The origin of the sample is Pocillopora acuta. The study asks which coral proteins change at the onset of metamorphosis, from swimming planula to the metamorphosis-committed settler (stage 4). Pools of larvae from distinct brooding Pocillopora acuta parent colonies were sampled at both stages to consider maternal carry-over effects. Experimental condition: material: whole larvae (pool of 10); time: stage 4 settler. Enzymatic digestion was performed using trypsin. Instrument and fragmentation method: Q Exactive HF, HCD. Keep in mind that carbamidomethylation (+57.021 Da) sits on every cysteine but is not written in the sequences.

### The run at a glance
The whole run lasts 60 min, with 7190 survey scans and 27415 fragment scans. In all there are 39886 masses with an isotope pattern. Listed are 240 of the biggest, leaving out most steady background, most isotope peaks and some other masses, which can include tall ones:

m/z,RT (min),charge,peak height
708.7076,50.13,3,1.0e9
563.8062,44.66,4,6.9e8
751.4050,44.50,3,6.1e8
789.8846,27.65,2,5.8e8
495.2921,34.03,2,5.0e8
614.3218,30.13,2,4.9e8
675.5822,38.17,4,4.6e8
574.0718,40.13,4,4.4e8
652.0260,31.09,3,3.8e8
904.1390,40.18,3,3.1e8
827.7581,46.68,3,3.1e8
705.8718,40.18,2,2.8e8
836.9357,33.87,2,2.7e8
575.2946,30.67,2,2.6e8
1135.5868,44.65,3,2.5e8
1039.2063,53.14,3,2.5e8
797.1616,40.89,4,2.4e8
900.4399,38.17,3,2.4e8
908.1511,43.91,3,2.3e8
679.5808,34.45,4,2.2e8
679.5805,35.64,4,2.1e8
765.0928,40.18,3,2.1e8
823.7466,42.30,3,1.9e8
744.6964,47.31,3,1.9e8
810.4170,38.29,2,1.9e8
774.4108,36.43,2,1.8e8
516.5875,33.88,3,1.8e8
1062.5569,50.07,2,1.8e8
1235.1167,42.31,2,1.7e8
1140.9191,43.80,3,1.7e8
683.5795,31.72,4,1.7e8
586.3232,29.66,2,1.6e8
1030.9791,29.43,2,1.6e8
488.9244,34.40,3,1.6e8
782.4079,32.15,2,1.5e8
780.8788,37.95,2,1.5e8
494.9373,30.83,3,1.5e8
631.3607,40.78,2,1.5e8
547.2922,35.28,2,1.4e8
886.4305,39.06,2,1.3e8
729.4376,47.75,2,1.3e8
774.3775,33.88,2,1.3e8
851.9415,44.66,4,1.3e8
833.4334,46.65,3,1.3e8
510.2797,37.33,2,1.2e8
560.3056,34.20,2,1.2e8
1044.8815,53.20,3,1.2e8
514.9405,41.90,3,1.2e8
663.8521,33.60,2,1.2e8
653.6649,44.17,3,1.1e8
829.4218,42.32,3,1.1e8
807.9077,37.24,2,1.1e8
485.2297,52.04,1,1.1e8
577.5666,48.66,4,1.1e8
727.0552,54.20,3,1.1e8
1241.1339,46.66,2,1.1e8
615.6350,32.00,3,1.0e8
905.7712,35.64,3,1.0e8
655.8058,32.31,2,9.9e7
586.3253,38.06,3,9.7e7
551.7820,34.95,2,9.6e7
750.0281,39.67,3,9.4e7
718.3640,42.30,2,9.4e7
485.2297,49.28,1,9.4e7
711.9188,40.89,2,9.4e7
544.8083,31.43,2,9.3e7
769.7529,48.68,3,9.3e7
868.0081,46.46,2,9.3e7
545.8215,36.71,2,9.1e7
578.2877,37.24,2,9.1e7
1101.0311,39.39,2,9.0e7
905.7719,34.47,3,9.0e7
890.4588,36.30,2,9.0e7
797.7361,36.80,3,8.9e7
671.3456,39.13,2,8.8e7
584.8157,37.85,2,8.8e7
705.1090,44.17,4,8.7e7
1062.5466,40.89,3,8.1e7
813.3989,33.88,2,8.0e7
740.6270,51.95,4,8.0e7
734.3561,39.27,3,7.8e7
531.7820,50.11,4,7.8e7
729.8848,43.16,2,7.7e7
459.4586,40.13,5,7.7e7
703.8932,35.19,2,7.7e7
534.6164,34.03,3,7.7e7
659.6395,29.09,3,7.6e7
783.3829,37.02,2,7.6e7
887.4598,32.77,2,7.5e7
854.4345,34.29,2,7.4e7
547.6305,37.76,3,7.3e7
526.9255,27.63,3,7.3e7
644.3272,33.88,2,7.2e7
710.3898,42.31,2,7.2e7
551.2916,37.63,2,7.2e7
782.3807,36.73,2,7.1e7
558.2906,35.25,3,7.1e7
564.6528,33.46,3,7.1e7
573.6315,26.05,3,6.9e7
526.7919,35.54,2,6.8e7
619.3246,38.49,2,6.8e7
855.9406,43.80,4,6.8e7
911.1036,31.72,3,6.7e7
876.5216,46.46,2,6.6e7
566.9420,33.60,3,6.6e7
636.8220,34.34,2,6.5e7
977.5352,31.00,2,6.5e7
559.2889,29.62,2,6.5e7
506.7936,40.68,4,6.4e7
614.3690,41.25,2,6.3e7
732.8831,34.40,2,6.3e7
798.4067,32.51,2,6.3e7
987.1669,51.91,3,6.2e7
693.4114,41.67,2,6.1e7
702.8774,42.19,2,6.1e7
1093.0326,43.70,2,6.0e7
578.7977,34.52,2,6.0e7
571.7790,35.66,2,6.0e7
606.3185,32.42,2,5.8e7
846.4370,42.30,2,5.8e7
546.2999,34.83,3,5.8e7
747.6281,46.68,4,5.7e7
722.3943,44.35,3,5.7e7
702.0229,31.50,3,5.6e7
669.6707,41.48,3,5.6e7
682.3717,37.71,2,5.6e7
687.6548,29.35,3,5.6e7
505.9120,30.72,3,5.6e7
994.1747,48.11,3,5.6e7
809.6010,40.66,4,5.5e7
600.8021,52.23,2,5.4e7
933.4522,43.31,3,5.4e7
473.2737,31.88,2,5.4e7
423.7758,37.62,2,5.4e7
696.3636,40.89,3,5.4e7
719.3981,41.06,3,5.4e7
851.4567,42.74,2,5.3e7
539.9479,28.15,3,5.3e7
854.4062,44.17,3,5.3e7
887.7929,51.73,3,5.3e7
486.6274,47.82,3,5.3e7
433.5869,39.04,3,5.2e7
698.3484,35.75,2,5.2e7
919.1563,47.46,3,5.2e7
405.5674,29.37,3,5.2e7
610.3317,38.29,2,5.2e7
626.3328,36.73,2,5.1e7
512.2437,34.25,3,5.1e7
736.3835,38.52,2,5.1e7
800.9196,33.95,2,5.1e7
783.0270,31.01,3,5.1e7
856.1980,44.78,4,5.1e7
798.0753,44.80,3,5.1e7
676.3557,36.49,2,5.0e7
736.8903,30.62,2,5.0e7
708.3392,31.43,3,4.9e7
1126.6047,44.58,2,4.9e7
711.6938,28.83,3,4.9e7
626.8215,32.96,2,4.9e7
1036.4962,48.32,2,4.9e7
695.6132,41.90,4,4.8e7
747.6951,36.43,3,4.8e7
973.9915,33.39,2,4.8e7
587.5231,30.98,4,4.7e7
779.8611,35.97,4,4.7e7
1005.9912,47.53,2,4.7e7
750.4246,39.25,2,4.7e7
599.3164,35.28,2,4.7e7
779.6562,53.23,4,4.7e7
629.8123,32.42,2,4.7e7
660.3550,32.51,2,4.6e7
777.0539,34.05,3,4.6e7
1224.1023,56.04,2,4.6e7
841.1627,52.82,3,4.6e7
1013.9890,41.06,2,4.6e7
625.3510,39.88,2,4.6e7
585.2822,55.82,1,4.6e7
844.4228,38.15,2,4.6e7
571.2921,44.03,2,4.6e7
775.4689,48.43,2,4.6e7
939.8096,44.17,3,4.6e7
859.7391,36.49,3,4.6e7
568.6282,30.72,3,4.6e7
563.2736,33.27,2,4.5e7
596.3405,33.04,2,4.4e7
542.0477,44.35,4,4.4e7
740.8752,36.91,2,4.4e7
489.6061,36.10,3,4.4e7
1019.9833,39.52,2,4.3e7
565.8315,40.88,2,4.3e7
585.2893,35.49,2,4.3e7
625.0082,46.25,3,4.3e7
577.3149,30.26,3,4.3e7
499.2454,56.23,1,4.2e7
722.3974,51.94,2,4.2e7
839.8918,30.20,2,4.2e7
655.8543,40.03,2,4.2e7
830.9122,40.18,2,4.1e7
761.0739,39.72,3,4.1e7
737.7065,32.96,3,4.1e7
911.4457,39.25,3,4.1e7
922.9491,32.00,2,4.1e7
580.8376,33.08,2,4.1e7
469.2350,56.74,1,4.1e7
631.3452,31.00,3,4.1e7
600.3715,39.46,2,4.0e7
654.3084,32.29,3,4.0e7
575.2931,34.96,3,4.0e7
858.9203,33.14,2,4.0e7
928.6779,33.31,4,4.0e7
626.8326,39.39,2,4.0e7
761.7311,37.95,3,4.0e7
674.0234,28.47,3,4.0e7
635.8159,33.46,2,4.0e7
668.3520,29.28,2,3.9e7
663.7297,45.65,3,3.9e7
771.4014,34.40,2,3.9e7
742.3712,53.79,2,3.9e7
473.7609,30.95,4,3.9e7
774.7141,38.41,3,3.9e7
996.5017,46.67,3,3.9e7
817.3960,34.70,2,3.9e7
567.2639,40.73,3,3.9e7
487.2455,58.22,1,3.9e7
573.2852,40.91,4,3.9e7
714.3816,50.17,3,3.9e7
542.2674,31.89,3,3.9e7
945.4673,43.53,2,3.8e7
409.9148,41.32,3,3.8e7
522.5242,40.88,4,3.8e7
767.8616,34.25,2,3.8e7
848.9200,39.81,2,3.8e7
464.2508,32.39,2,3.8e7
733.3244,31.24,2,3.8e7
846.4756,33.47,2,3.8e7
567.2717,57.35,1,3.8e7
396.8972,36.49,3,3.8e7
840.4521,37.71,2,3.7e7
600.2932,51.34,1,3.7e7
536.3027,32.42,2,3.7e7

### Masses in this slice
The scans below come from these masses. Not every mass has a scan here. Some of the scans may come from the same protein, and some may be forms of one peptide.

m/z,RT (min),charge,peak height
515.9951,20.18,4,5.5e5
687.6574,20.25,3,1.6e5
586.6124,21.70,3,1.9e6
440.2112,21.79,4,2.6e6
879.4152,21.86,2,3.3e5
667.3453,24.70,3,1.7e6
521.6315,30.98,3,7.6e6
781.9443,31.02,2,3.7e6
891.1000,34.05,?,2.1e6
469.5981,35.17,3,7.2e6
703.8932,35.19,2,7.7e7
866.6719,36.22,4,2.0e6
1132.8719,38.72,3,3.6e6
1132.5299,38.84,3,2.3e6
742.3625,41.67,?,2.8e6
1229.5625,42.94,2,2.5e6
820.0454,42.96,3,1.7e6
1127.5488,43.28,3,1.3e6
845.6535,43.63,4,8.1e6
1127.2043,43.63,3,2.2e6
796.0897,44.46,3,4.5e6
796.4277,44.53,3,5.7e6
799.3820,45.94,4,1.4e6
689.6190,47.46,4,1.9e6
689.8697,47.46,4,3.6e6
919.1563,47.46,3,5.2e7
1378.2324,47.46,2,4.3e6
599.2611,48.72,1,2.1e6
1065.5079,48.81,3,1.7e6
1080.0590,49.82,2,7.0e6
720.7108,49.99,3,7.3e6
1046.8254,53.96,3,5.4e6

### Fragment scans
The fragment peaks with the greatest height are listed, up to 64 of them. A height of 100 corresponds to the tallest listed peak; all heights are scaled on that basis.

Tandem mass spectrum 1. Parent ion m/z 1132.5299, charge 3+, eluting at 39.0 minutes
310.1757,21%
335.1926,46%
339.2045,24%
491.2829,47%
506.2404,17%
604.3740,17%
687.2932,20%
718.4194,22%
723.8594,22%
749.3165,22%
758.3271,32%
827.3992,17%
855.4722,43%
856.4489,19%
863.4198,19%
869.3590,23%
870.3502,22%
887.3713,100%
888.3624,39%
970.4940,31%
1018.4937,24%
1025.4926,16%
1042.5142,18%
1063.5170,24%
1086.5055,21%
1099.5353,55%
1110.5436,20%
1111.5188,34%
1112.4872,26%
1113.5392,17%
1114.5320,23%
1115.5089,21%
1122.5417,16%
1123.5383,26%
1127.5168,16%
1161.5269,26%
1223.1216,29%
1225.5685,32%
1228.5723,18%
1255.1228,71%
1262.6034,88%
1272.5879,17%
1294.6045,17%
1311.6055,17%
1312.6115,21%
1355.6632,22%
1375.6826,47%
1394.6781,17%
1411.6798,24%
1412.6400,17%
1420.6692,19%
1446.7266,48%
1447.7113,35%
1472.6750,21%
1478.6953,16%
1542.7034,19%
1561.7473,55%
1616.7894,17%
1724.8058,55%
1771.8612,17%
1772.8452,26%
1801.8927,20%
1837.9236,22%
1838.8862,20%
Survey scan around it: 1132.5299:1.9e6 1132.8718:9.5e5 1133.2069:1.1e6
Fragment assignments: y3 = 335.1926; PQL internal = 339.2045; y5 = 491.2829; y6 = 604.3740; b6 = 687.2932; y7 = 718.4194; y13^2 = 723.8594; b7 = 758.3271; b15-H2O^2 = 827.3992; y8 = 855.4722; b8-H2O = 869.3590; b8-NH3 = 870.3502; b8 = 887.3713; y9 = 970.4940; y18^2 = 1042.5142; y10 = 1099.5353; b10 = 1112.4872; y22-CH4SO^2 = 1223.1216; b11 = 1225.5685; y22^2 = 1255.1228; y11 = 1262.6034; b12-H2O = 1294.6045; b12 = 1312.6115; y12 = 1375.6826; b13 = 1411.6798; y13 = 1446.7266; b26-H2O^2 = 1472.6750; y14 = 1561.7473; y15 = 1724.8058; y16 = 1837.9236
Matches:
1. GKNEEEAEPQLSVM[+15.9949]LYDALYEDHNIGVSTK: 90%
Source protein: Aminotransferase class V domain-containing protein (pdam_00012627, A0A3M6UCN8, Pocillopora damicornis)

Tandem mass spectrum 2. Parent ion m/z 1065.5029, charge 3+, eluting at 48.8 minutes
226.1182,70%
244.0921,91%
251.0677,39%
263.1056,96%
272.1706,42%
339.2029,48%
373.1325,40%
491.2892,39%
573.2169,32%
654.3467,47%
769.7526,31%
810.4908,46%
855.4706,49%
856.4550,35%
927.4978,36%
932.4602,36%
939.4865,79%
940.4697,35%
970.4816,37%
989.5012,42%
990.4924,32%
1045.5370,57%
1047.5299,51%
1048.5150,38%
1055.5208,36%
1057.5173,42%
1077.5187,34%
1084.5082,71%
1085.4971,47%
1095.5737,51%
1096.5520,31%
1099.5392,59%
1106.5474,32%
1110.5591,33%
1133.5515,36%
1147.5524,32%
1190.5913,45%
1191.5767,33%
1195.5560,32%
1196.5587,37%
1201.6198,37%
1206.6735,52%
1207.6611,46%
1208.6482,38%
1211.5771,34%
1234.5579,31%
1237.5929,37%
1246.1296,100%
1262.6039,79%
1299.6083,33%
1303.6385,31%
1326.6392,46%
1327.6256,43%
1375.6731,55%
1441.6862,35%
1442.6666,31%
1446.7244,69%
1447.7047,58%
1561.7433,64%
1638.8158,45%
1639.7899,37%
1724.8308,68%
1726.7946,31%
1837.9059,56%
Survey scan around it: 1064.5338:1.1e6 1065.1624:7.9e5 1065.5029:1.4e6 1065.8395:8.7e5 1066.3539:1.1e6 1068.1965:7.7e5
Relative to scan 1, this peptide measures about 201.08 Da lighter. Recurring here: scan 1's y9, y10, y11, y12, y13, y14, y15 and y16.
Fragment assignments: b2 = 244.0921; PQL internal = 339.2029; b3 = 373.1325; y5 = 491.2892; b5 = 573.2169; y8 = 855.4706; y9 = 970.4816; y10 = 1099.5392; y11 = 1262.6039; y12 = 1375.6731; y13 = 1446.7244; y14 = 1561.7433; y15 = 1724.8308; y16 = 1837.9059
Matches:
1. NEEEAEPQLSVMLYDALYEDHNIGVSTK: 90%
Source protein: Aminotransferase class V domain-containing protein (pdam_00012627, A0A3M6UCN8, Pocillopora damicornis)

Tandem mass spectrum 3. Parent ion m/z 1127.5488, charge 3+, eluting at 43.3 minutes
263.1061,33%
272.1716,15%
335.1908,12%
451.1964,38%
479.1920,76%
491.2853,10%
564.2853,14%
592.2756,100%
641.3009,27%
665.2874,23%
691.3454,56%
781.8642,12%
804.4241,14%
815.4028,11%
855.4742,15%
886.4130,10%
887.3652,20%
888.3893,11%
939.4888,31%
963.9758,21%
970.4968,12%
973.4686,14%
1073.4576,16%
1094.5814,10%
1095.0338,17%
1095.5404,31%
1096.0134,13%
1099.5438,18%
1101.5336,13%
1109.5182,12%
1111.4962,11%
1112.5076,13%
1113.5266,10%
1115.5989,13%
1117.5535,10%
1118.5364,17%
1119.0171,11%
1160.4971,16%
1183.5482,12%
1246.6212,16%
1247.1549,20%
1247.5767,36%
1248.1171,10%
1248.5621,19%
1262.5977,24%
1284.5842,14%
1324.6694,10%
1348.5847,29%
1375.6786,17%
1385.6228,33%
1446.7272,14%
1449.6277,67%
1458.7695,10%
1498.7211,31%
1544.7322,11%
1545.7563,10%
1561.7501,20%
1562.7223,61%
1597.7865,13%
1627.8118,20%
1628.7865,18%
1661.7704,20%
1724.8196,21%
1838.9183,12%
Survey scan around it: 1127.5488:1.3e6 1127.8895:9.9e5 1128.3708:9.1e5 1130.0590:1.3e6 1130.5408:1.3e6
Fragment assignments: a3 = 272.1716; y3 = 335.1908; y5 = 491.2853; y8 = 855.4742; b8 = 887.3652; y9 = 970.4968; y10 = 1099.5438; b10 = 1112.5076; y11 = 1262.5977; y12 = 1375.6786; y13 = 1446.7272; y14-NH3 = 1544.7322; y14 = 1561.7501; y29^2 = 1661.7704; y15 = 1724.8196
Matches:
1. GKNEEEAEPQLSVMLYDALYEDHNIGVSTK isolated at M+1: 85%
Source protein: Aminotransferase class V domain-containing protein (pdam_00012627, A0A3M6UCN8, Pocillopora damicornis)

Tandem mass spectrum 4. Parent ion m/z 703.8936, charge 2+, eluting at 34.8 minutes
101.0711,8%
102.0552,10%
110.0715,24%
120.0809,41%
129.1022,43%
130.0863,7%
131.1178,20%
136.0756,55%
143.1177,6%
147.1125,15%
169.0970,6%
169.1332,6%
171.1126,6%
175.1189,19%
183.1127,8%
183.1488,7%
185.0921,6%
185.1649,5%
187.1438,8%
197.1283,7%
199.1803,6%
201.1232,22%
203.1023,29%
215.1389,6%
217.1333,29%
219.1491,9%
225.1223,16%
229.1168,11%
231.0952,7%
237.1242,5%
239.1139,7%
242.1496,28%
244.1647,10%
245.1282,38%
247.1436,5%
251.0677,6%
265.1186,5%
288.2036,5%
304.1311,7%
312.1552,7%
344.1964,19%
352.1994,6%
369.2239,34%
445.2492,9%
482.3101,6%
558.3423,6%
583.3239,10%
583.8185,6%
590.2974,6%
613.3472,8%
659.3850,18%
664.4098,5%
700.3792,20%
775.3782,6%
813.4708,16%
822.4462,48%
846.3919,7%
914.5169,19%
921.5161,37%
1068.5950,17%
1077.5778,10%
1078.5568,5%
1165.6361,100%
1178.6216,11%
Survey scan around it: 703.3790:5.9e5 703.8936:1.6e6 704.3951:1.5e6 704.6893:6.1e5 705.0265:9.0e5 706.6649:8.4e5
Fragment assignments: imm Q = 101.0711; imm F = 120.0809; imm Y = 136.0756; y1 = 175.1189; TI-CO internal = 187.1438; TI-H2O internal = 197.1283; TI internal = 215.1389; PF-CO internal = 217.1333; FV-CO internal = 219.1491; b2-NH3 = 225.1223; YT-CO internal = 237.1242; b2 = 242.1496; PF internal = 245.1282; FV internal = 247.1436; YT internal = 265.1186; PFV internal = 344.1964; y4 = 445.2492; y5 = 558.3423; y10^2 = 583.3239; y6 = 659.3850; y7 = 822.4462; y8 = 921.5161; y9 = 1068.5950; y10 = 1165.6361
Matches:
1. IQPFVYTIQAAR: 99%
Source protein: Aminotransferase class V domain-containing protein (pdam_00012627, A0A3M6UCN8, Pocillopora damicornis)

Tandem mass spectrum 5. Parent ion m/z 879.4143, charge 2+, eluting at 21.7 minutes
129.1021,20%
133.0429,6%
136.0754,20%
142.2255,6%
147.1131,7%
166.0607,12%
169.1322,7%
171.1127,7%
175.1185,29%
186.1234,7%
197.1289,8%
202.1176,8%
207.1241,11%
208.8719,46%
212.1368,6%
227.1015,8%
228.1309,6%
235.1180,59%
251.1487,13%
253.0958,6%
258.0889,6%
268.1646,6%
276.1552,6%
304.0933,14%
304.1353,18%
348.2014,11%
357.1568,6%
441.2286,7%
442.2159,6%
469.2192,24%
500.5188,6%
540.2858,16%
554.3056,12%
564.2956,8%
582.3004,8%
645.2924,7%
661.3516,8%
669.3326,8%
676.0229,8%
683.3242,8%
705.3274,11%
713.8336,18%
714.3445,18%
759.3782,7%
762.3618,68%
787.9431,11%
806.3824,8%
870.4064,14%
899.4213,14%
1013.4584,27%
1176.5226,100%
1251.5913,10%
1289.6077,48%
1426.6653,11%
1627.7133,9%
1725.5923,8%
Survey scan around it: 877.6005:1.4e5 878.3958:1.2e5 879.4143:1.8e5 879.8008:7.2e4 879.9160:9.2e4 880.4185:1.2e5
Fragment assignments: imm Y = 136.0754; y1 = 175.1185; PH-CO internal = 207.1241; PH internal = 235.1180; HI internal = 251.1487; PHI internal = 348.2014; b4 = 469.2192; y4 = 540.2858; a5 = 554.3056; b5-H2O = 564.2956; b5 = 582.3004; y5 = 669.3326; y11-NH3^2 = 705.3274; y11^2 = 713.8336; y12^2 = 762.3618; p-H2O^2 = 870.4064; y7 = 899.4213; y8 = 1013.4584; y9 = 1176.5226; y10 = 1289.6077; y11 = 1426.6653
Matches:
1. FSPHIYNTEEHIDR: 99%
Source protein: Aminotransferase class V domain-containing protein (pdam_00012627, A0A3M6UCN8, Pocillopora damicornis)

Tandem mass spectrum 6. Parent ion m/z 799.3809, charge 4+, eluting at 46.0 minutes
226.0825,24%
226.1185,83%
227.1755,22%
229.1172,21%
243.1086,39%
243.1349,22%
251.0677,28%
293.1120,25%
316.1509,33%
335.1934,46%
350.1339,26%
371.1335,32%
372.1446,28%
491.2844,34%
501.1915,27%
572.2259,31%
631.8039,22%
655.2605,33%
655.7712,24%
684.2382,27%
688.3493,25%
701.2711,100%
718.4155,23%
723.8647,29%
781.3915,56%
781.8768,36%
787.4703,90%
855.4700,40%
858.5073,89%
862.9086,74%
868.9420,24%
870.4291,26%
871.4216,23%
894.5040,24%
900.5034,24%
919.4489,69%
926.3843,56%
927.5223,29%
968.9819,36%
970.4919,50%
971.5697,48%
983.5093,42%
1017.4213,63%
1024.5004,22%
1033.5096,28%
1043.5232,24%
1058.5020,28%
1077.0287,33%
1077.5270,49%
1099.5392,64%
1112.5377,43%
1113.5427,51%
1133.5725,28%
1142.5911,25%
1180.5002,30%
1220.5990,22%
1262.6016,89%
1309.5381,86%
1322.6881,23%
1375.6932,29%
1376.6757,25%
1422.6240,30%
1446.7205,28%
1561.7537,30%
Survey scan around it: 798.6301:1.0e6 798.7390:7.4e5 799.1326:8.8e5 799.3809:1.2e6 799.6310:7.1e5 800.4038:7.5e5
Same neutral mass as scan 2, at another charge, but 3 min earlier. The peaks in common include scan 2's y5, y8, y9, y10, y11, y12, y13 and y14.
Fragment assignments: b2-H2O = 226.0825; y3 = 335.1934; YDA internal = 350.1339; y5 = 491.2844; y11^2 = 631.8039; b6-H2O = 684.2382; y12^2 = 688.3493; y7 = 718.4155; y13^2 = 723.8647; y14^2 = 781.3915; y8 = 855.4700; y15^2 = 862.9086; y16^2 = 919.4489; y9 = 970.4919; y10 = 1099.5392; y11 = 1262.6016; y12 = 1375.6932; y13 = 1446.7205; y14 = 1561.7537
Matches:
1. NEEEAEPQLSVMLYDALYEDHNIGVSTK: 90%
Source protein: Aminotransferase class V domain-containing protein (pdam_00012627, A0A3M6UCN8, Pocillopora damicornis)

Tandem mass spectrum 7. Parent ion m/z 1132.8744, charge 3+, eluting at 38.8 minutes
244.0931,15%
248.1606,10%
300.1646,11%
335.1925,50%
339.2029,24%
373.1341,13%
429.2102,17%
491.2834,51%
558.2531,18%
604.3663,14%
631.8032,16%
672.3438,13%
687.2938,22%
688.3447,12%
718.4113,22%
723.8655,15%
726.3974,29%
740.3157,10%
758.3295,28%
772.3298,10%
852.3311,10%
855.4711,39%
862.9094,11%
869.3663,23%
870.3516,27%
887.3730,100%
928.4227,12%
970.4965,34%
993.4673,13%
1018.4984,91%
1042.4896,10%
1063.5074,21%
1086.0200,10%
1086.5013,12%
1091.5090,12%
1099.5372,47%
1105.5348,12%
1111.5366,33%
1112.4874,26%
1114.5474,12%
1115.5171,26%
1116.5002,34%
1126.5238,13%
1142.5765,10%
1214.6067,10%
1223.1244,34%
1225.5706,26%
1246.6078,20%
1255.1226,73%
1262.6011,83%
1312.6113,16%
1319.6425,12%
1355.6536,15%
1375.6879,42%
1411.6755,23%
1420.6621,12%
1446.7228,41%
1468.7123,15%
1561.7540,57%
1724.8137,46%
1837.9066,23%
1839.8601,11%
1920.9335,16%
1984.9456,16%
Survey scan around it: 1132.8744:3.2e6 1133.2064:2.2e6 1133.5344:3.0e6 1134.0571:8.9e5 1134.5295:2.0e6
Fragment assignments: NE internal = 244.0931; y2 = 248.1606; b3 = 300.1646; y3 = 335.1925; PQL internal = 339.2029; NEE internal = 373.1341; b4 = 429.2102; y5 = 491.2834; b5 = 558.2531; y6 = 604.3663; y11^2 = 631.8032; PQLSVM[+15.9949] internal = 672.3438; b6 = 687.2938; y12^2 = 688.3447; y7 = 718.4113; y13^2 = 723.8655; b7-H2O = 740.3157; b7 = 758.3295; y8 = 855.4711; y15^2 = 862.9094; b8-H2O = 869.3663; b8-NH3 = 870.3516; b8 = 887.3730; y9 = 970.4965; y19^2 = 1086.0200; y10 = 1099.5372; b10 = 1112.4874; p-H2O^3 = 1126.5238; y22-CH4SO^2 = 1223.1244; b11 = 1225.5706; y22-NH3^2 = 1246.6078; y22^2 = 1255.1226; y11 = 1262.6011; b12 = 1312.6113; y23^2 = 1319.6425; y12 = 1375.6879; b13 = 1411.6755; y13 = 1446.7228; y14 = 1561.7540; y15 = 1724.8137; y16 = 1837.9066; y17-CH4SO = 1920.9335; y17 = 1984.9456
Matches:
1. GKNEEEAEPQLSVM[+15.9949]LYDALYEDHNIGVSTK isolated at M+1: 99%
Source protein: Aminotransferase class V domain-containing protein (pdam_00012627, A0A3M6UCN8, Pocillopora damicornis)

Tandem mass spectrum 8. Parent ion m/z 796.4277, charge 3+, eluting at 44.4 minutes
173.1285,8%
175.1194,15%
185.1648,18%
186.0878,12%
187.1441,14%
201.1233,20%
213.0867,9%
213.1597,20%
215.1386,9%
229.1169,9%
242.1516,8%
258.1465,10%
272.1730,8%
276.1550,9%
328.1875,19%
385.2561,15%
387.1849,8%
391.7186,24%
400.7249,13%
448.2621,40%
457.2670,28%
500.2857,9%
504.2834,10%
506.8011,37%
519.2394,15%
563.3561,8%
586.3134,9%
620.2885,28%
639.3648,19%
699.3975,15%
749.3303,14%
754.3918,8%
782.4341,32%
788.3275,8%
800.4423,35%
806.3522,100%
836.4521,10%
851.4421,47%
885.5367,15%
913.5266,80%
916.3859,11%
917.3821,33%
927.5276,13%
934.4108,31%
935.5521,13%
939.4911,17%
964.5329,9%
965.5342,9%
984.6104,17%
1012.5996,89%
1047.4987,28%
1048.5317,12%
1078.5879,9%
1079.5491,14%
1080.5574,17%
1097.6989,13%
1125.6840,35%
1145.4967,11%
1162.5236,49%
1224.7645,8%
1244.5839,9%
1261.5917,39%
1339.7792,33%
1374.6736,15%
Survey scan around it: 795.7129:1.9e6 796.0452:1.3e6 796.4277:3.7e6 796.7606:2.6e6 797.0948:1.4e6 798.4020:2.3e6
Fragment assignments: IV-CO internal = 185.1648; QG internal = 186.0878; IT-CO internal = 187.1441; DL-CO internal = 201.1233; IV internal = 213.1597; IT internal = 215.1386; DL internal = 229.1169; LQ internal = 242.1516; y2-H2O = 258.1465; y2 = 276.1550; IVD internal = 328.1875; y3-H2O = 387.1849; b7-H2O^2 = 391.7186; b7^2 = 400.7249; b8-H2O^2 = 448.2621; b8^2 = 457.2670; b9^2 = 506.8011; y4 = 519.2394; b5 = 586.3134; y5 = 620.2885; b6 = 699.3975; y6 = 749.3303; b7-H2O = 782.4341; b7 = 800.4423; y7 = 806.3522; a8 = 885.5367; b8 = 913.5266; y8-NH3 = 917.3821; y8 = 934.4108; b9 = 1012.5996; y9 = 1047.4987; b10 = 1125.6840; y10-NH3 = 1145.4967; y10 = 1162.5236; y11 = 1261.5917; b12 = 1339.7792; y12 = 1374.6736
Matches:
1. ARFPNITIVIVDLQGETNEEK isolated at M+1: 99%
Source protein: Aminotransferase class V domain-containing protein (pdam_00012627, A0A3M6UCN8, Pocillopora damicornis)

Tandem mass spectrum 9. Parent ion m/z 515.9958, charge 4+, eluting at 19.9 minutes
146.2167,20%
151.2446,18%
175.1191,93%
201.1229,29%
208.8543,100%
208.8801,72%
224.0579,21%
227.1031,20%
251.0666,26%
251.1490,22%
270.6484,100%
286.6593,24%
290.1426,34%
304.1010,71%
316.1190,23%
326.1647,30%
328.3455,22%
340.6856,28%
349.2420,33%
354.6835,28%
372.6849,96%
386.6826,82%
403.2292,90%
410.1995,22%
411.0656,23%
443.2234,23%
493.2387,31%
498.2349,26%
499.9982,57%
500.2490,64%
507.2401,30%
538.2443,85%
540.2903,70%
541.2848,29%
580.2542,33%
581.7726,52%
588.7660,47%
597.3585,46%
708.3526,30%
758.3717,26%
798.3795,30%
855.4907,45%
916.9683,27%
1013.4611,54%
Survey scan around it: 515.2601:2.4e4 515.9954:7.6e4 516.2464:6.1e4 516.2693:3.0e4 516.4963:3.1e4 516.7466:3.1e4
Relative to scan 5, the neutral mass is about 303.14 Da heavier. Recurring here: that scan's y1, y4 and y8.
Fragment assignments: y1 = 175.1191; HI internal = 251.1490; y4^2 = 270.6484; y2 = 290.1426; y5-H2O^2 = 326.1647; b6^2 = 386.6826; y3 = 403.2292; b7^2 = 443.2234; y8-H2O^2 = 498.2349; p-CH4SO^4 = 499.9982; p-CH4SO^4 13C = 500.2490; y8^2 = 507.2401; b4 = 538.2443; y4 = 540.2903; y9-NH3^2 = 580.2542; b9^2 = 581.7726; y9^2 = 588.7660; b6-CH4SO = 708.3526; y6 = 798.3795; y8 = 1013.4611
Matches:
1. M[+15.9949]RFSPHIYNTEEHIDR: 99%
Source protein: Aminotransferase class V domain-containing protein (pdam_00012627, A0A3M6UCN8, Pocillopora damicornis)

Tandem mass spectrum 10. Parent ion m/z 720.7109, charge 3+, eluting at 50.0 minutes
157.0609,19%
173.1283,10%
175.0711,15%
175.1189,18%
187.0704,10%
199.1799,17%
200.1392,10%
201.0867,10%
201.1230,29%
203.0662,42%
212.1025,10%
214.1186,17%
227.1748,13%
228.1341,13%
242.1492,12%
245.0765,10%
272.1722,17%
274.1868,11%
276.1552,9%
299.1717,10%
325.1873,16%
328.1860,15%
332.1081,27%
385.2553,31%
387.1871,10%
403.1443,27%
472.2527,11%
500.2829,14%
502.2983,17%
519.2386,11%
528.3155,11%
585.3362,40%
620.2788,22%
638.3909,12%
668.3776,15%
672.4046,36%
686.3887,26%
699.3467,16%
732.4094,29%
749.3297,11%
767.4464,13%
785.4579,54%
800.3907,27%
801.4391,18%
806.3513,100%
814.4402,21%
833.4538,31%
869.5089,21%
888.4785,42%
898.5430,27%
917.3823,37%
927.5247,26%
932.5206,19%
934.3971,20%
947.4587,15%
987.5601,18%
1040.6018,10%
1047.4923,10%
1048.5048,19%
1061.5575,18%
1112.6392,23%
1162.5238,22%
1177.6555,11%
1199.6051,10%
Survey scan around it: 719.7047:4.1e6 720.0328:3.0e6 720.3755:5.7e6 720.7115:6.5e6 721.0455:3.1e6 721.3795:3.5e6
Fragment assignments: y2 = 276.1552; LQG internal = 299.1717; PNI internal = 325.1873; IVD internal = 328.1860; y3-H2O = 387.1871; b4 = 472.2527; y4 = 519.2386; y5 = 620.2788; b6-H2O = 668.3776; b6 = 686.3887; y6 = 749.3297; b7-H2O = 767.4464; b7 = 785.4579; y7 = 806.3513; b8 = 898.5430; y8-NH3 = 917.3823; y8 = 934.3971; y9 = 1047.4923; y9 13C = 1048.5048; b10 = 1112.6392; y10 = 1162.5238
Matches:
1. FPNITIVIVDLQGETNEEK isolated at M+1: 99%
Source protein: Aminotransferase class V domain-containing protein (pdam_00012627, A0A3M6UCN8, Pocillopora damicornis)

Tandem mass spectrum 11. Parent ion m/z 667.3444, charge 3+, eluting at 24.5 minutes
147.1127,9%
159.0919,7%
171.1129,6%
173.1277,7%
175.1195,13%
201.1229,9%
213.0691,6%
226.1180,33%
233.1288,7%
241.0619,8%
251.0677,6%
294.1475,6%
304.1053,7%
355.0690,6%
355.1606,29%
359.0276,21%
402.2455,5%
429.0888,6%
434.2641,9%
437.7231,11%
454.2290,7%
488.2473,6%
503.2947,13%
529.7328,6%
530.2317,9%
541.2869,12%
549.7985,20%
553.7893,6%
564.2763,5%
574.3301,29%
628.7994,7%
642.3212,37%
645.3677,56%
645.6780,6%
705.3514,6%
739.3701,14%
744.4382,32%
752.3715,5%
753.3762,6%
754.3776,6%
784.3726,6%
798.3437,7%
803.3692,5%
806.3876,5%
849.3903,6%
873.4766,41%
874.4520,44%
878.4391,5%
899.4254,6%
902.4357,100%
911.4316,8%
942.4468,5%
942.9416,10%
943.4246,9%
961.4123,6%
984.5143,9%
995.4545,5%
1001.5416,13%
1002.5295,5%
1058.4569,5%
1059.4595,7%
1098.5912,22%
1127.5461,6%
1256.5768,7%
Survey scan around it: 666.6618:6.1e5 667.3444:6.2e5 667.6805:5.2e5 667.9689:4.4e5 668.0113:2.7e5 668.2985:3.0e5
Fragment assignments: VA internal = 171.1129; TV-CO internal = 173.1277; y1 = 175.1195; TV internal = 201.1229; PQ internal = 226.1180; PQE internal = 355.1606; y3 = 402.2455; PQEV internal = 454.2290; y4 = 503.2947; y10-NH3^2 = 541.2869; y10^2 = 549.7985; b10^2 = 564.2763; y5 = 574.3301; b11^2 = 628.7994; b6 = 642.3212; y6 = 645.3677; b7 = 739.3701; y7 = 744.4382; y8 = 873.4766; b8 = 902.4357; y9-NH3 = 984.5143; y9 = 1001.5416; y10 = 1098.5912; b10 = 1127.5461
Matches:
1. VVDRGDPYPQEVAATVQR: 99%
Source protein: Ferrochelatase (PMEA_00035288, A0AAU9W6Q8, Pocillopora meandrina)

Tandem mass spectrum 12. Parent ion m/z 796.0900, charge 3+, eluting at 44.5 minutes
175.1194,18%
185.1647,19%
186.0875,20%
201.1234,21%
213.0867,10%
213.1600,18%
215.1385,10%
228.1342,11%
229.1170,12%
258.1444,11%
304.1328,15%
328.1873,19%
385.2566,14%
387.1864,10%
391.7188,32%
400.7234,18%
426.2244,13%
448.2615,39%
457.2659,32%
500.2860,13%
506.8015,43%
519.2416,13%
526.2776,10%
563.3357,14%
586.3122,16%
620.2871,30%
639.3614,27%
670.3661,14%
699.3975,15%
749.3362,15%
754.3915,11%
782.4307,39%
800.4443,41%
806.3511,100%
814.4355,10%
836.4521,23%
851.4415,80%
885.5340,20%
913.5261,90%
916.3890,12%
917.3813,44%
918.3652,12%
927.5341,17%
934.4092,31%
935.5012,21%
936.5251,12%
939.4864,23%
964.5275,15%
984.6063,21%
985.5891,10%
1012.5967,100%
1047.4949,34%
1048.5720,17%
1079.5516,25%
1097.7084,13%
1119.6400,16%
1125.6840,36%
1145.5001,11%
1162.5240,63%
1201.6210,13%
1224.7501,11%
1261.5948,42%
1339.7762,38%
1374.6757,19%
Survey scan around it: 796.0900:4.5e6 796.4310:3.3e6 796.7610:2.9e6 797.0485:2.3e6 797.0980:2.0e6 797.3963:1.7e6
Fragment assignments: IV-CO internal = 185.1647; QG internal = 186.0875; DL-CO internal = 201.1234; IV internal = 213.1600; IT internal = 215.1385; NI internal = 228.1342; DL internal = 229.1170; y2-H2O = 258.1444; IVD internal = 328.1873; y3-H2O = 387.1864; b7-H2O^2 = 391.7188; b7^2 = 400.7234; b8-H2O^2 = 448.2615; b8^2 = 457.2659; b9^2 = 506.8015; y4 = 519.2416; b10^2 = 563.3357; b5 = 586.3122; y5 = 620.2871; b6 = 699.3975; y6 = 749.3362; b7-H2O = 782.4307; b7 = 800.4443; y7 = 806.3511; a8 = 885.5340; b8 = 913.5261; y8-H2O = 916.3890; y8-NH3 = 917.3813; y8 = 934.4092; a9 = 984.6063; b9 = 1012.5967; y9 = 1047.4949; b10 = 1125.6840; y10-NH3 = 1145.5001; y10 = 1162.5240; b11 = 1224.7501; y11 = 1261.5948; b12 = 1339.7762; y12 = 1374.6757
Matches:
1. ARFPNITIVIVDLQGETNEEK: 99%
Source protein: Aminotransferase class V domain-containing protein (pdam_00012627, A0A3M6UCN8, Pocillopora damicornis)

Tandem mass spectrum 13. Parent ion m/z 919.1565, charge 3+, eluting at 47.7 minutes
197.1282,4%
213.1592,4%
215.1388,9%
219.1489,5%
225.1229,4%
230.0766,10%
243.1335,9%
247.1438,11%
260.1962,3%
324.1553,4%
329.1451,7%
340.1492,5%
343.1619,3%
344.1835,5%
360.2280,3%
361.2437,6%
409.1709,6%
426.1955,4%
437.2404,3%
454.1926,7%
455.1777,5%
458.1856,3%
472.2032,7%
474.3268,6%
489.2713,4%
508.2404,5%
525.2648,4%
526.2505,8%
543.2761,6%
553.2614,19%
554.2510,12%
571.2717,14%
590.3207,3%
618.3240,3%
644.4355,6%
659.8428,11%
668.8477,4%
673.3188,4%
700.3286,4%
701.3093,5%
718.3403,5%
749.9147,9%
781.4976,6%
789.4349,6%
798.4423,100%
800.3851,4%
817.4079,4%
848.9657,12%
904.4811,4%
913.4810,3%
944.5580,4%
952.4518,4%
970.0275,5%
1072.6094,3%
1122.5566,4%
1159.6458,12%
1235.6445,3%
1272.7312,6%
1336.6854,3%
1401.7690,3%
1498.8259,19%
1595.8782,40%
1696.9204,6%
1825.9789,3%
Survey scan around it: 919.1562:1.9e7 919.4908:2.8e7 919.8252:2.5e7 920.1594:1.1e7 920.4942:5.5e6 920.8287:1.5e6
Fragment assignments: VI internal = 213.1592; a2 = 215.1388; VF-CO internal = 219.1489; b2-H2O = 225.1229; DN internal = 230.0766; b2 = 243.1335; VF internal = 247.1438; y2 = 260.1962; PPE internal = 324.1553; DNV internal = 329.1451; b3-H2O = 340.1492; LDN internal = 343.1619; IET internal = 344.1835; FVI internal = 360.2280; y3 = 361.2437; PPEL internal = 437.2404; b4-H2O = 454.1926; b4-NH3 = 455.1777; b4 = 472.2032; y4 = 474.3268; FVIE internal = 489.2713; a5 = 543.2761; b5-H2O = 553.2614; b5 = 571.2717; y6 = 644.4355; b6-H2O = 700.3286; b6-NH3 = 701.3093; b6 = 718.3403; y13^2 = 749.9147; y7 = 781.4976; y14-H2O^2 = 789.4349; y14^2 = 798.4423; b7-NH3 = 800.3851; b7 = 817.4079; y15^2 = 848.9657; y16-H2O^2 = 904.4811; y16^2 = 913.4810; y8 = 944.5580; y17^2 = 970.0275; y9 = 1072.6094; y10 = 1159.6458; y11 = 1272.7312; b12-H2O = 1336.6854; y12 = 1401.7690; y13 = 1498.8259; y14 = 1595.8782; y15 = 1696.9204; y16 = 1825.9789
Matches:
1. ELDNVFVIETPPELSQYHGILTIK: 99%
Source protein: Aminotransferase class V domain-containing protein (pdam_00012627, A0A3M6UCN8, Pocillopora damicornis)

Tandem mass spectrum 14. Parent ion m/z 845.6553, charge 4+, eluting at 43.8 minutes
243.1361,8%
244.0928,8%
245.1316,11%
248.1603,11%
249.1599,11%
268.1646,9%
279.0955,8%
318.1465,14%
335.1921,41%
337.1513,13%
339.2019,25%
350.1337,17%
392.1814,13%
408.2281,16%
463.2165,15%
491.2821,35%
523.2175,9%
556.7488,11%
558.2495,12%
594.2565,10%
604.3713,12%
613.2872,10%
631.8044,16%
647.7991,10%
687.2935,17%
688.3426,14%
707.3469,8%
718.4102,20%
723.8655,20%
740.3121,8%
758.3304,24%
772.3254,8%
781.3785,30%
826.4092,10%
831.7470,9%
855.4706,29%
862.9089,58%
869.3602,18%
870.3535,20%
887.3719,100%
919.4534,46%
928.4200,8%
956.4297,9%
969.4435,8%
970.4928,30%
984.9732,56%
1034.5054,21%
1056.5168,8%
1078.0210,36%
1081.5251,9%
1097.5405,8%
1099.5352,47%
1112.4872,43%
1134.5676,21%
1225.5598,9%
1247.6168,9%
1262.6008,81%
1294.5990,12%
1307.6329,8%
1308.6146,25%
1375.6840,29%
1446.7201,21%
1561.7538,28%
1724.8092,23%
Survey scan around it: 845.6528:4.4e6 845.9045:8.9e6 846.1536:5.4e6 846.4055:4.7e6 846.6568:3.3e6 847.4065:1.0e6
Compared with scan 1, this peptide measures about 15.98 Da lighter. Shared peaks include that scan's y9, y10, y11, y12, y13, y13^2, y14 and y15. Moved by the same mass, divided by the ion's charge: scan 1's y18^2 to 1034.5054.
Fragment assignments: NE internal = 244.0928; ML internal = 245.1316; y2 = 248.1603; YD internal = 279.0955; SVM internal = 318.1465; y3 = 335.1921; PQL internal = 339.2019; YDA internal = 350.1337; LYD internal = 392.1814; LYDA internal = 463.2165; y5 = 491.2821; MLYD internal = 523.2175; b10^2 = 556.7488; b5 = 558.2495; y6 = 604.3713; b11^2 = 613.2872; y11^2 = 631.8044; b12-H2O^2 = 647.7991; b6 = 687.2935; y12^2 = 688.3426; y7 = 718.4102; y13^2 = 723.8655; b7 = 758.3304; y14^2 = 781.3785; y22^3 = 831.7470; y8 = 855.4706; y15^2 = 862.9089; b8-H2O = 869.3602; b8-NH3 = 870.3535; b8 = 887.3719; y16^2 = 919.4534; y9 = 970.4928; y17^2 = 984.9732; y18^2 = 1034.5054; y19^2 = 1078.0210; y10-H2O = 1081.5251; y10 = 1099.5352; b10 = 1112.4872; y20^2 = 1134.5676; b11 = 1225.5598; y11 = 1262.6008; b12-H2O = 1294.5990; y12 = 1375.6840; y13 = 1446.7201; y14 = 1561.7538; y15 = 1724.8092
Matches:
1. GKNEEEAEPQLSVMLYDALYEDHNIGVSTK: 99%
Source protein: Aminotransferase class V domain-containing protein (pdam_00012627, A0A3M6UCN8, Pocillopora damicornis)

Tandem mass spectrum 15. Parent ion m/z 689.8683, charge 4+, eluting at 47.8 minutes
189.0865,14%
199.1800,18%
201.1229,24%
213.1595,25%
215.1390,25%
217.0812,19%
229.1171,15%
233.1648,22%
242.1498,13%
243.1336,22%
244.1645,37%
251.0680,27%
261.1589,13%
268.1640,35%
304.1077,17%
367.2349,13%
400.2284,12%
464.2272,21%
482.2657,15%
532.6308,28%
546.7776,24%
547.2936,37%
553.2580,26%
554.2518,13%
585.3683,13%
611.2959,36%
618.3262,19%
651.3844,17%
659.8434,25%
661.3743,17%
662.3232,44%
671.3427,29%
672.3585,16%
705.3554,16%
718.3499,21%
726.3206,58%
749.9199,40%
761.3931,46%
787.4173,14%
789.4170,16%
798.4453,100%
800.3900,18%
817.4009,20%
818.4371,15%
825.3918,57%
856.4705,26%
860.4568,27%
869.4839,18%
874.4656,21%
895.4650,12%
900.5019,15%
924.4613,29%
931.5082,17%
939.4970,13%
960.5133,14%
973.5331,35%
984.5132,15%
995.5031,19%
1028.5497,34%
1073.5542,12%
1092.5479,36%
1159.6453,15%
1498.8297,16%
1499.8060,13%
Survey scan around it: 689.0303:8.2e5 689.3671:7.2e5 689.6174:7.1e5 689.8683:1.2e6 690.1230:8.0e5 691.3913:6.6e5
Fragment assignments: a2 = 215.1390; b2 = 243.1336; y14^3 = 532.6308; b5-H2O = 553.2580; b5-NH3 = 554.2518; b6 = 718.3499; y13^2 = 749.9199; a7 = 789.4170; y14^2 = 798.4453; b7-NH3 = 800.3900; b7 = 817.4009; y10 = 1159.6453; y13 = 1498.8297
Matches:
1. ELDNVFVIETPPELSQYHGILTIK isolated at M+1: 80%
Source protein: Aminotransferase class V domain-containing protein (pdam_00012627, A0A3M6UCN8, Pocillopora damicornis), if the peptide is right

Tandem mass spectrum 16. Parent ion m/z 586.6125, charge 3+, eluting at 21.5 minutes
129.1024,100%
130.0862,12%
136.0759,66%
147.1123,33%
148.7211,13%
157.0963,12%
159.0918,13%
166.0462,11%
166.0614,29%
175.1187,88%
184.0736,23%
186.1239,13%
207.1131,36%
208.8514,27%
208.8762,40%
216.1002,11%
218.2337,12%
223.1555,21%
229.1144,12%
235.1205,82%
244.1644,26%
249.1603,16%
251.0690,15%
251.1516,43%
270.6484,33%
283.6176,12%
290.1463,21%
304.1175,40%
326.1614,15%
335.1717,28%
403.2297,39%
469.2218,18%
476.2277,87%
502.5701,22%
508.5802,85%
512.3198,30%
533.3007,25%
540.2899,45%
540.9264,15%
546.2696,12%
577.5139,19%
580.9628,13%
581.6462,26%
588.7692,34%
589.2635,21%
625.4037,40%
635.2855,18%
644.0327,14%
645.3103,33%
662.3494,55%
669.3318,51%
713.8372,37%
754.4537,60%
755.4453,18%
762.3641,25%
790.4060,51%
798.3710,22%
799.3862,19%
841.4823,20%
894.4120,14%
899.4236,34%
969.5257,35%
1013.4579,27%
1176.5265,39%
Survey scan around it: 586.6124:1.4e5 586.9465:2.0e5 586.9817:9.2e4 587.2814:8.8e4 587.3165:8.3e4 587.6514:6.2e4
The same neutral mass as scan 5, in a different charge state and at about the same time. Shared peaks include scan 5's y1, y4, y5, y7, y8, y9, y11^2 and y12^2.
Fragment assignments: imm Y = 136.0759; y1 = 175.1187; a2 = 207.1131; y4^2 = 270.6484; y2 = 290.1463; y5-H2O^2 = 326.1614; y5^2 = 335.1717; y3 = 403.2297; b4 = 469.2218; y11^3 = 476.2277; y12^3 = 508.5802; y4 = 540.2899; y9^2 = 588.7692; y10^2 = 645.3103; y5 = 669.3318; y11^2 = 713.8372; y12^2 = 762.3641; y6 = 798.3710; y7 = 899.4236; y8 = 1013.4579; y9 = 1176.5265
Matches:
1. FSPHIYNTEEHIDR: 99%
Source protein: Aminotransferase class V domain-containing protein (pdam_00012627, A0A3M6UCN8, Pocillopora damicornis)

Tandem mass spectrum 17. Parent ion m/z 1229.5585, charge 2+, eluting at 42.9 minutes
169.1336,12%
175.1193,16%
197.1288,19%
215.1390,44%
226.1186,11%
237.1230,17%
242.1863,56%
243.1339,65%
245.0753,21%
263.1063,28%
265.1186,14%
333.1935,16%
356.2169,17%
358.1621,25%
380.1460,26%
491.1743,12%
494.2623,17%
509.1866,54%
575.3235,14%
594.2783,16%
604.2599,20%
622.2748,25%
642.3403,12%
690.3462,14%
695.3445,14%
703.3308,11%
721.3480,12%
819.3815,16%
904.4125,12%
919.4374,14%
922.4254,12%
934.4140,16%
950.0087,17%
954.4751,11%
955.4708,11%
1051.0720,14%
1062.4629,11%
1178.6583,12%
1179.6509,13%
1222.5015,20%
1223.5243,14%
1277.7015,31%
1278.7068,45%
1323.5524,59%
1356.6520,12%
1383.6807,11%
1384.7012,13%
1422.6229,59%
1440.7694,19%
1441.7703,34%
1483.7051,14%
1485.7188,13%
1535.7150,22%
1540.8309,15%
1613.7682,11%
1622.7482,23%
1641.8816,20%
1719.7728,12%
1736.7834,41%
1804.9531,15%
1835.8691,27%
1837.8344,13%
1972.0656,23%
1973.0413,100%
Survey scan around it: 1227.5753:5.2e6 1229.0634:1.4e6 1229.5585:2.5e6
Fragment assignments: a2 = 237.1230; b2 = 265.1186; y2 = 333.1935; DEI internal = 358.1621; b3 = 380.1460; b4-H2O = 491.1743; b4 = 509.1866; y4 = 575.3235; a5 = 594.2783; b5-H2O = 604.2599; b5 = 622.2748; y5 = 690.3462; b6-H2O = 703.3308; b6 = 721.3480; y6 = 819.3815; b8-H2O = 904.4125; b8 = 922.4254; y7 = 934.4140; y8 = 1062.4629; y9 = 1222.5015; y10 = 1323.5524; y11 = 1422.6229; y12 = 1535.7150; y13 = 1622.7482; y14-NH3 = 1719.7728; y14 = 1736.7834; y15 = 1835.8691
Matches:
1. TYDEIVNSIVTCQDEDELWK isolated at M+1: 99%
Source protein: Aminotransferase class V domain-containing protein (pdam_00012627, A0A3M6UCN8, Pocillopora damicornis)

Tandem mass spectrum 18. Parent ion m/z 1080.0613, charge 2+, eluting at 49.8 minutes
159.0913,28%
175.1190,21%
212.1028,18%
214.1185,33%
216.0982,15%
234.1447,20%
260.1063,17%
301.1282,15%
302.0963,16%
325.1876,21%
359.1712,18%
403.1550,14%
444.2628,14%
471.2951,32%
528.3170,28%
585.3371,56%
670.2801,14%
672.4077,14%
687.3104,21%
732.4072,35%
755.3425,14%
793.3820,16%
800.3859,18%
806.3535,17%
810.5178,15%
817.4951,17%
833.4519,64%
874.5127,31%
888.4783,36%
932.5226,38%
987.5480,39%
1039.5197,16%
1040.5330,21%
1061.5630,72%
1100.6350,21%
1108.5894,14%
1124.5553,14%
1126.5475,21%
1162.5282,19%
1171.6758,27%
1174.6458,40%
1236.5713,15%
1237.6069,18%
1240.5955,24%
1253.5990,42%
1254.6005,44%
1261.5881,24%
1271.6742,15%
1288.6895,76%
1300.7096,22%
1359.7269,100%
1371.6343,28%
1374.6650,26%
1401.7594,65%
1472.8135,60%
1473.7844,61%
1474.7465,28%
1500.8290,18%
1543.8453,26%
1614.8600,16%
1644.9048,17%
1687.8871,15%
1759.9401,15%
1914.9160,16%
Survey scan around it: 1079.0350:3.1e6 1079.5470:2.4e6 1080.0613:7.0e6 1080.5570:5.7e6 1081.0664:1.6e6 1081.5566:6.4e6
Compared with scan 12, the neutral mass is about 227.14 Da lighter. Shared peaks include that scan's y7, y10, y11 and y12. Moved by the same mass: that scan's b5 to 359.1712 (b3 here).
Fragment assignments: b3 = 359.1712; y7 = 806.3535; y10 = 1162.5282; y11 = 1261.5881; y12 = 1374.6650; y15 = 1687.8871
Matches:
1. FPNITIVIVDLQGETNEEK: 90%
Source protein: Aminotransferase class V domain-containing protein (pdam_00012627, A0A3M6UCN8, Pocillopora damicornis)

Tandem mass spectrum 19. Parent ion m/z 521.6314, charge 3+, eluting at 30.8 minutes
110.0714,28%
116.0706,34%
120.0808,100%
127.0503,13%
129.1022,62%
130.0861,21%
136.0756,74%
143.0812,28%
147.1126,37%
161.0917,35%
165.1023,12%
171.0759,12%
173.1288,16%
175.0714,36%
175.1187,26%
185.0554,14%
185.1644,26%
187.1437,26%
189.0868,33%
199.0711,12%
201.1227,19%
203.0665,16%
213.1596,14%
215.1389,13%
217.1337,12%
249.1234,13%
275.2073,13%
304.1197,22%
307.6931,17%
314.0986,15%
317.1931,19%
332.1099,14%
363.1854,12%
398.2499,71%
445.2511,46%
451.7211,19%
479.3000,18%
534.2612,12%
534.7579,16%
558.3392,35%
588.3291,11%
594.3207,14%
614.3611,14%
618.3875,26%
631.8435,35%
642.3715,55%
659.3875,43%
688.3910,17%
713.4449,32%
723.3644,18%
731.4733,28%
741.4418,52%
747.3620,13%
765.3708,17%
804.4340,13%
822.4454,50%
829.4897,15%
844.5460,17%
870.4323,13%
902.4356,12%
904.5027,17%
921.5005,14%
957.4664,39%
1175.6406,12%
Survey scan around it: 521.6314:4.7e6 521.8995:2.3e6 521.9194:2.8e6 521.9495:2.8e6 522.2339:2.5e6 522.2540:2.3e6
Compared with scan 4, the neutral mass is about 156.10 Da heavier. Recurring here: scan 4's y1, y4, y5, y6 and y7. Shifted by that mass: that scan's b2 to 398.2499 (b3 here).
Fragment assignments: imm F = 120.0808; imm Y = 136.0756; y1 = 175.1187; y3 = 317.1931; b3 = 398.2499; y4 = 445.2511; y5 = 558.3392; b5 = 642.3715; y6 = 659.3875; a6 = 713.4449; b6 = 741.4418; y7-H2O = 804.4340; y7 = 822.4454; b7 = 904.5027
Matches:
1. RIQPFVYTIQAAR: 99%
Source protein: Aminotransferase class V domain-containing protein (pdam_00012627, A0A3M6UCN8, Pocillopora damicornis)

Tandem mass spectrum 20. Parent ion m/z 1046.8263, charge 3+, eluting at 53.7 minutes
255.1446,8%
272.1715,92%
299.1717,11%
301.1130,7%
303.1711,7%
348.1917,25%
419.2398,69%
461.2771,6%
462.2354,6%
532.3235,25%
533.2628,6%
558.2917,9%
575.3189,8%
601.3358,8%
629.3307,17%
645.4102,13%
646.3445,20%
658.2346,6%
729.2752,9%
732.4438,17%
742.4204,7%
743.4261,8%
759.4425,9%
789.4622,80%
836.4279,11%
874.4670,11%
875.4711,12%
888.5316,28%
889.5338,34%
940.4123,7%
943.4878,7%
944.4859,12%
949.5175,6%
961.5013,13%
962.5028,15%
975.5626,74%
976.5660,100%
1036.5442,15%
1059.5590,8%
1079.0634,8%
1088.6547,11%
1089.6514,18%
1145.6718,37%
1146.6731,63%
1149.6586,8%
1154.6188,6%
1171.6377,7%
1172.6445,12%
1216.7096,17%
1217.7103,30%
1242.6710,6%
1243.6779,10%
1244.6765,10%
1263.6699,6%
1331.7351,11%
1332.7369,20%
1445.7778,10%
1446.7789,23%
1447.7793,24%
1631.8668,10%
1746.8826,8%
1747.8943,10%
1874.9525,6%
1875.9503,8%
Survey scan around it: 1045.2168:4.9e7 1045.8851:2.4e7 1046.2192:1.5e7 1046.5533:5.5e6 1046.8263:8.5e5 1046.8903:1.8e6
Fragment assignments: y10^2 = 575.3189; y7 = 836.4279; y8 = 949.5175; y9 = 1036.5442; y11 = 1263.6699
Matches:
1. SMFDFDDYADTVPINAANLSITFDAVQR isolated at M+2: 55%
Source protein: Aminotransferase class V domain-containing protein (pdam_00012627, A0A3M6UCN8, Pocillopora damicornis), if the peptide is right

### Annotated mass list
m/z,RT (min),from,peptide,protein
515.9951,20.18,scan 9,M[+15.9949]RFSPHIYNTEEHIDR,Aminotransferase class V domain-containing protein (A0A3M6UCN8)
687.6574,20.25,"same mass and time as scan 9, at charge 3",M[+15.9949]RFSPHIYNTEEHIDR,Aminotransferase class V domain-containing protein (A0A3M6UCN8)
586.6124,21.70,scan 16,FSPHIYNTEEHIDR,Aminotransferase class V domain-containing protein (A0A3M6UCN8)
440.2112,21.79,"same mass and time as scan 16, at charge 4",FSPHIYNTEEHIDR,Aminotransferase class V domain-containing protein (A0A3M6UCN8)
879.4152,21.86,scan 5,FSPHIYNTEEHIDR,Aminotransferase class V domain-containing protein (A0A3M6UCN8)
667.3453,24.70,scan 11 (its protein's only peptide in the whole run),VVDRGDPYPQEVAATVQR,Ferrochelatase (A0AAU9W6Q8) (rests on one peptide)
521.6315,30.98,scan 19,RIQPFVYTIQAAR,Aminotransferase class V domain-containing protein (A0A3M6UCN8)
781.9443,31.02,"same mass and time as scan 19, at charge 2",RIQPFVYTIQAAR,Aminotransferase class V domain-containing protein (A0A3M6UCN8)
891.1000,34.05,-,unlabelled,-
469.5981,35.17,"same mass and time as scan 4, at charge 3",IQPFVYTIQAAR,Aminotransferase class V domain-containing protein (A0A3M6UCN8)
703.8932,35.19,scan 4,IQPFVYTIQAAR,Aminotransferase class V domain-containing protein (A0A3M6UCN8)
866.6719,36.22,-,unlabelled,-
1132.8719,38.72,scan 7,GKNEEEAEPQLSVM[+15.9949]LYDALYEDHNIGVSTK isolated at M+1,Aminotransferase class V domain-containing protein (A0A3M6UCN8)
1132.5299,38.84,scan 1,GKNEEEAEPQLSVM[+15.9949]LYDALYEDHNIGVSTK,Aminotransferase class V domain-containing protein (A0A3M6UCN8)
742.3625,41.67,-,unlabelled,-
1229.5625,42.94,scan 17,TYDEIVNSIVTCQDEDELWK isolated at M+1,Aminotransferase class V domain-containing protein (A0A3M6UCN8)
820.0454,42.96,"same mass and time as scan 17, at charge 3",TYDEIVNSIVTCQDEDELWK isolated at M+1,Aminotransferase class V domain-containing protein (A0A3M6UCN8)
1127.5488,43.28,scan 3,GKNEEEAEPQLSVMLYDALYEDHNIGVSTK isolated at M+1,Aminotransferase class V domain-containing protein (A0A3M6UCN8)
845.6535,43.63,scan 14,GKNEEEAEPQLSVMLYDALYEDHNIGVSTK,Aminotransferase class V domain-containing protein (A0A3M6UCN8)
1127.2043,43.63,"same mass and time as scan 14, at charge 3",GKNEEEAEPQLSVMLYDALYEDHNIGVSTK,Aminotransferase class V domain-containing protein (A0A3M6UCN8)
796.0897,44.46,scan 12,ARFPNITIVIVDLQGETNEEK,Aminotransferase class V domain-containing protein (A0A3M6UCN8)
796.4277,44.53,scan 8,ARFPNITIVIVDLQGETNEEK isolated at M+1,Aminotransferase class V domain-containing protein (A0A3M6UCN8)
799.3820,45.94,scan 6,NEEEAEPQLSVMLYDALYEDHNIGVSTK,Aminotransferase class V domain-containing protein (A0A3M6UCN8)
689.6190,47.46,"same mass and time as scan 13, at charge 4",ELDNVFVIETPPELSQYHGILTIK,Aminotransferase class V domain-containing protein (A0A3M6UCN8)
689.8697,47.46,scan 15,ELDNVFVIETPPELSQYHGILTIK isolated at M+1 (uncertain),"Aminotransferase class V domain-containing protein (A0A3M6UCN8), if the peptide is right"
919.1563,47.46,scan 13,ELDNVFVIETPPELSQYHGILTIK,Aminotransferase class V domain-containing protein (A0A3M6UCN8)
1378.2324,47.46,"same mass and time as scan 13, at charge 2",ELDNVFVIETPPELSQYHGILTIK,Aminotransferase class V domain-containing protein (A0A3M6UCN8)
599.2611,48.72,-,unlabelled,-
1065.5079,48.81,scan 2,NEEEAEPQLSVMLYDALYEDHNIGVSTK,Aminotransferase class V domain-containing protein (A0A3M6UCN8)
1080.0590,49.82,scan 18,FPNITIVIVDLQGETNEEK,Aminotransferase class V domain-containing protein (A0A3M6UCN8)
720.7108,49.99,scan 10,FPNITIVIVDLQGETNEEK isolated at M+1,Aminotransferase class V domain-containing protein (A0A3M6UCN8)
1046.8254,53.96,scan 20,SMFDFDDYADTVPINAANLSITFDAVQR isolated at M+2 (uncertain),"Aminotransferase class V domain-containing protein (A0A3M6UCN8), if the peptide is right"

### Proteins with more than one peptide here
- Scans 1, 2, 3, 4, 5, 6, 7, 8, 9, 10, 12, 13, 14, 16, 17, 18 and 19: 10 peptides of Aminotransferase class V domain-containing protein (pdam_00012627, A0A3M6UCN8, Pocillopora damicornis). These scans cover residues 38-57, 106-118, 177-197, 233-256, 273-302 and 307-322 of its 337 residues. Scans 15 and 20 may belong here too.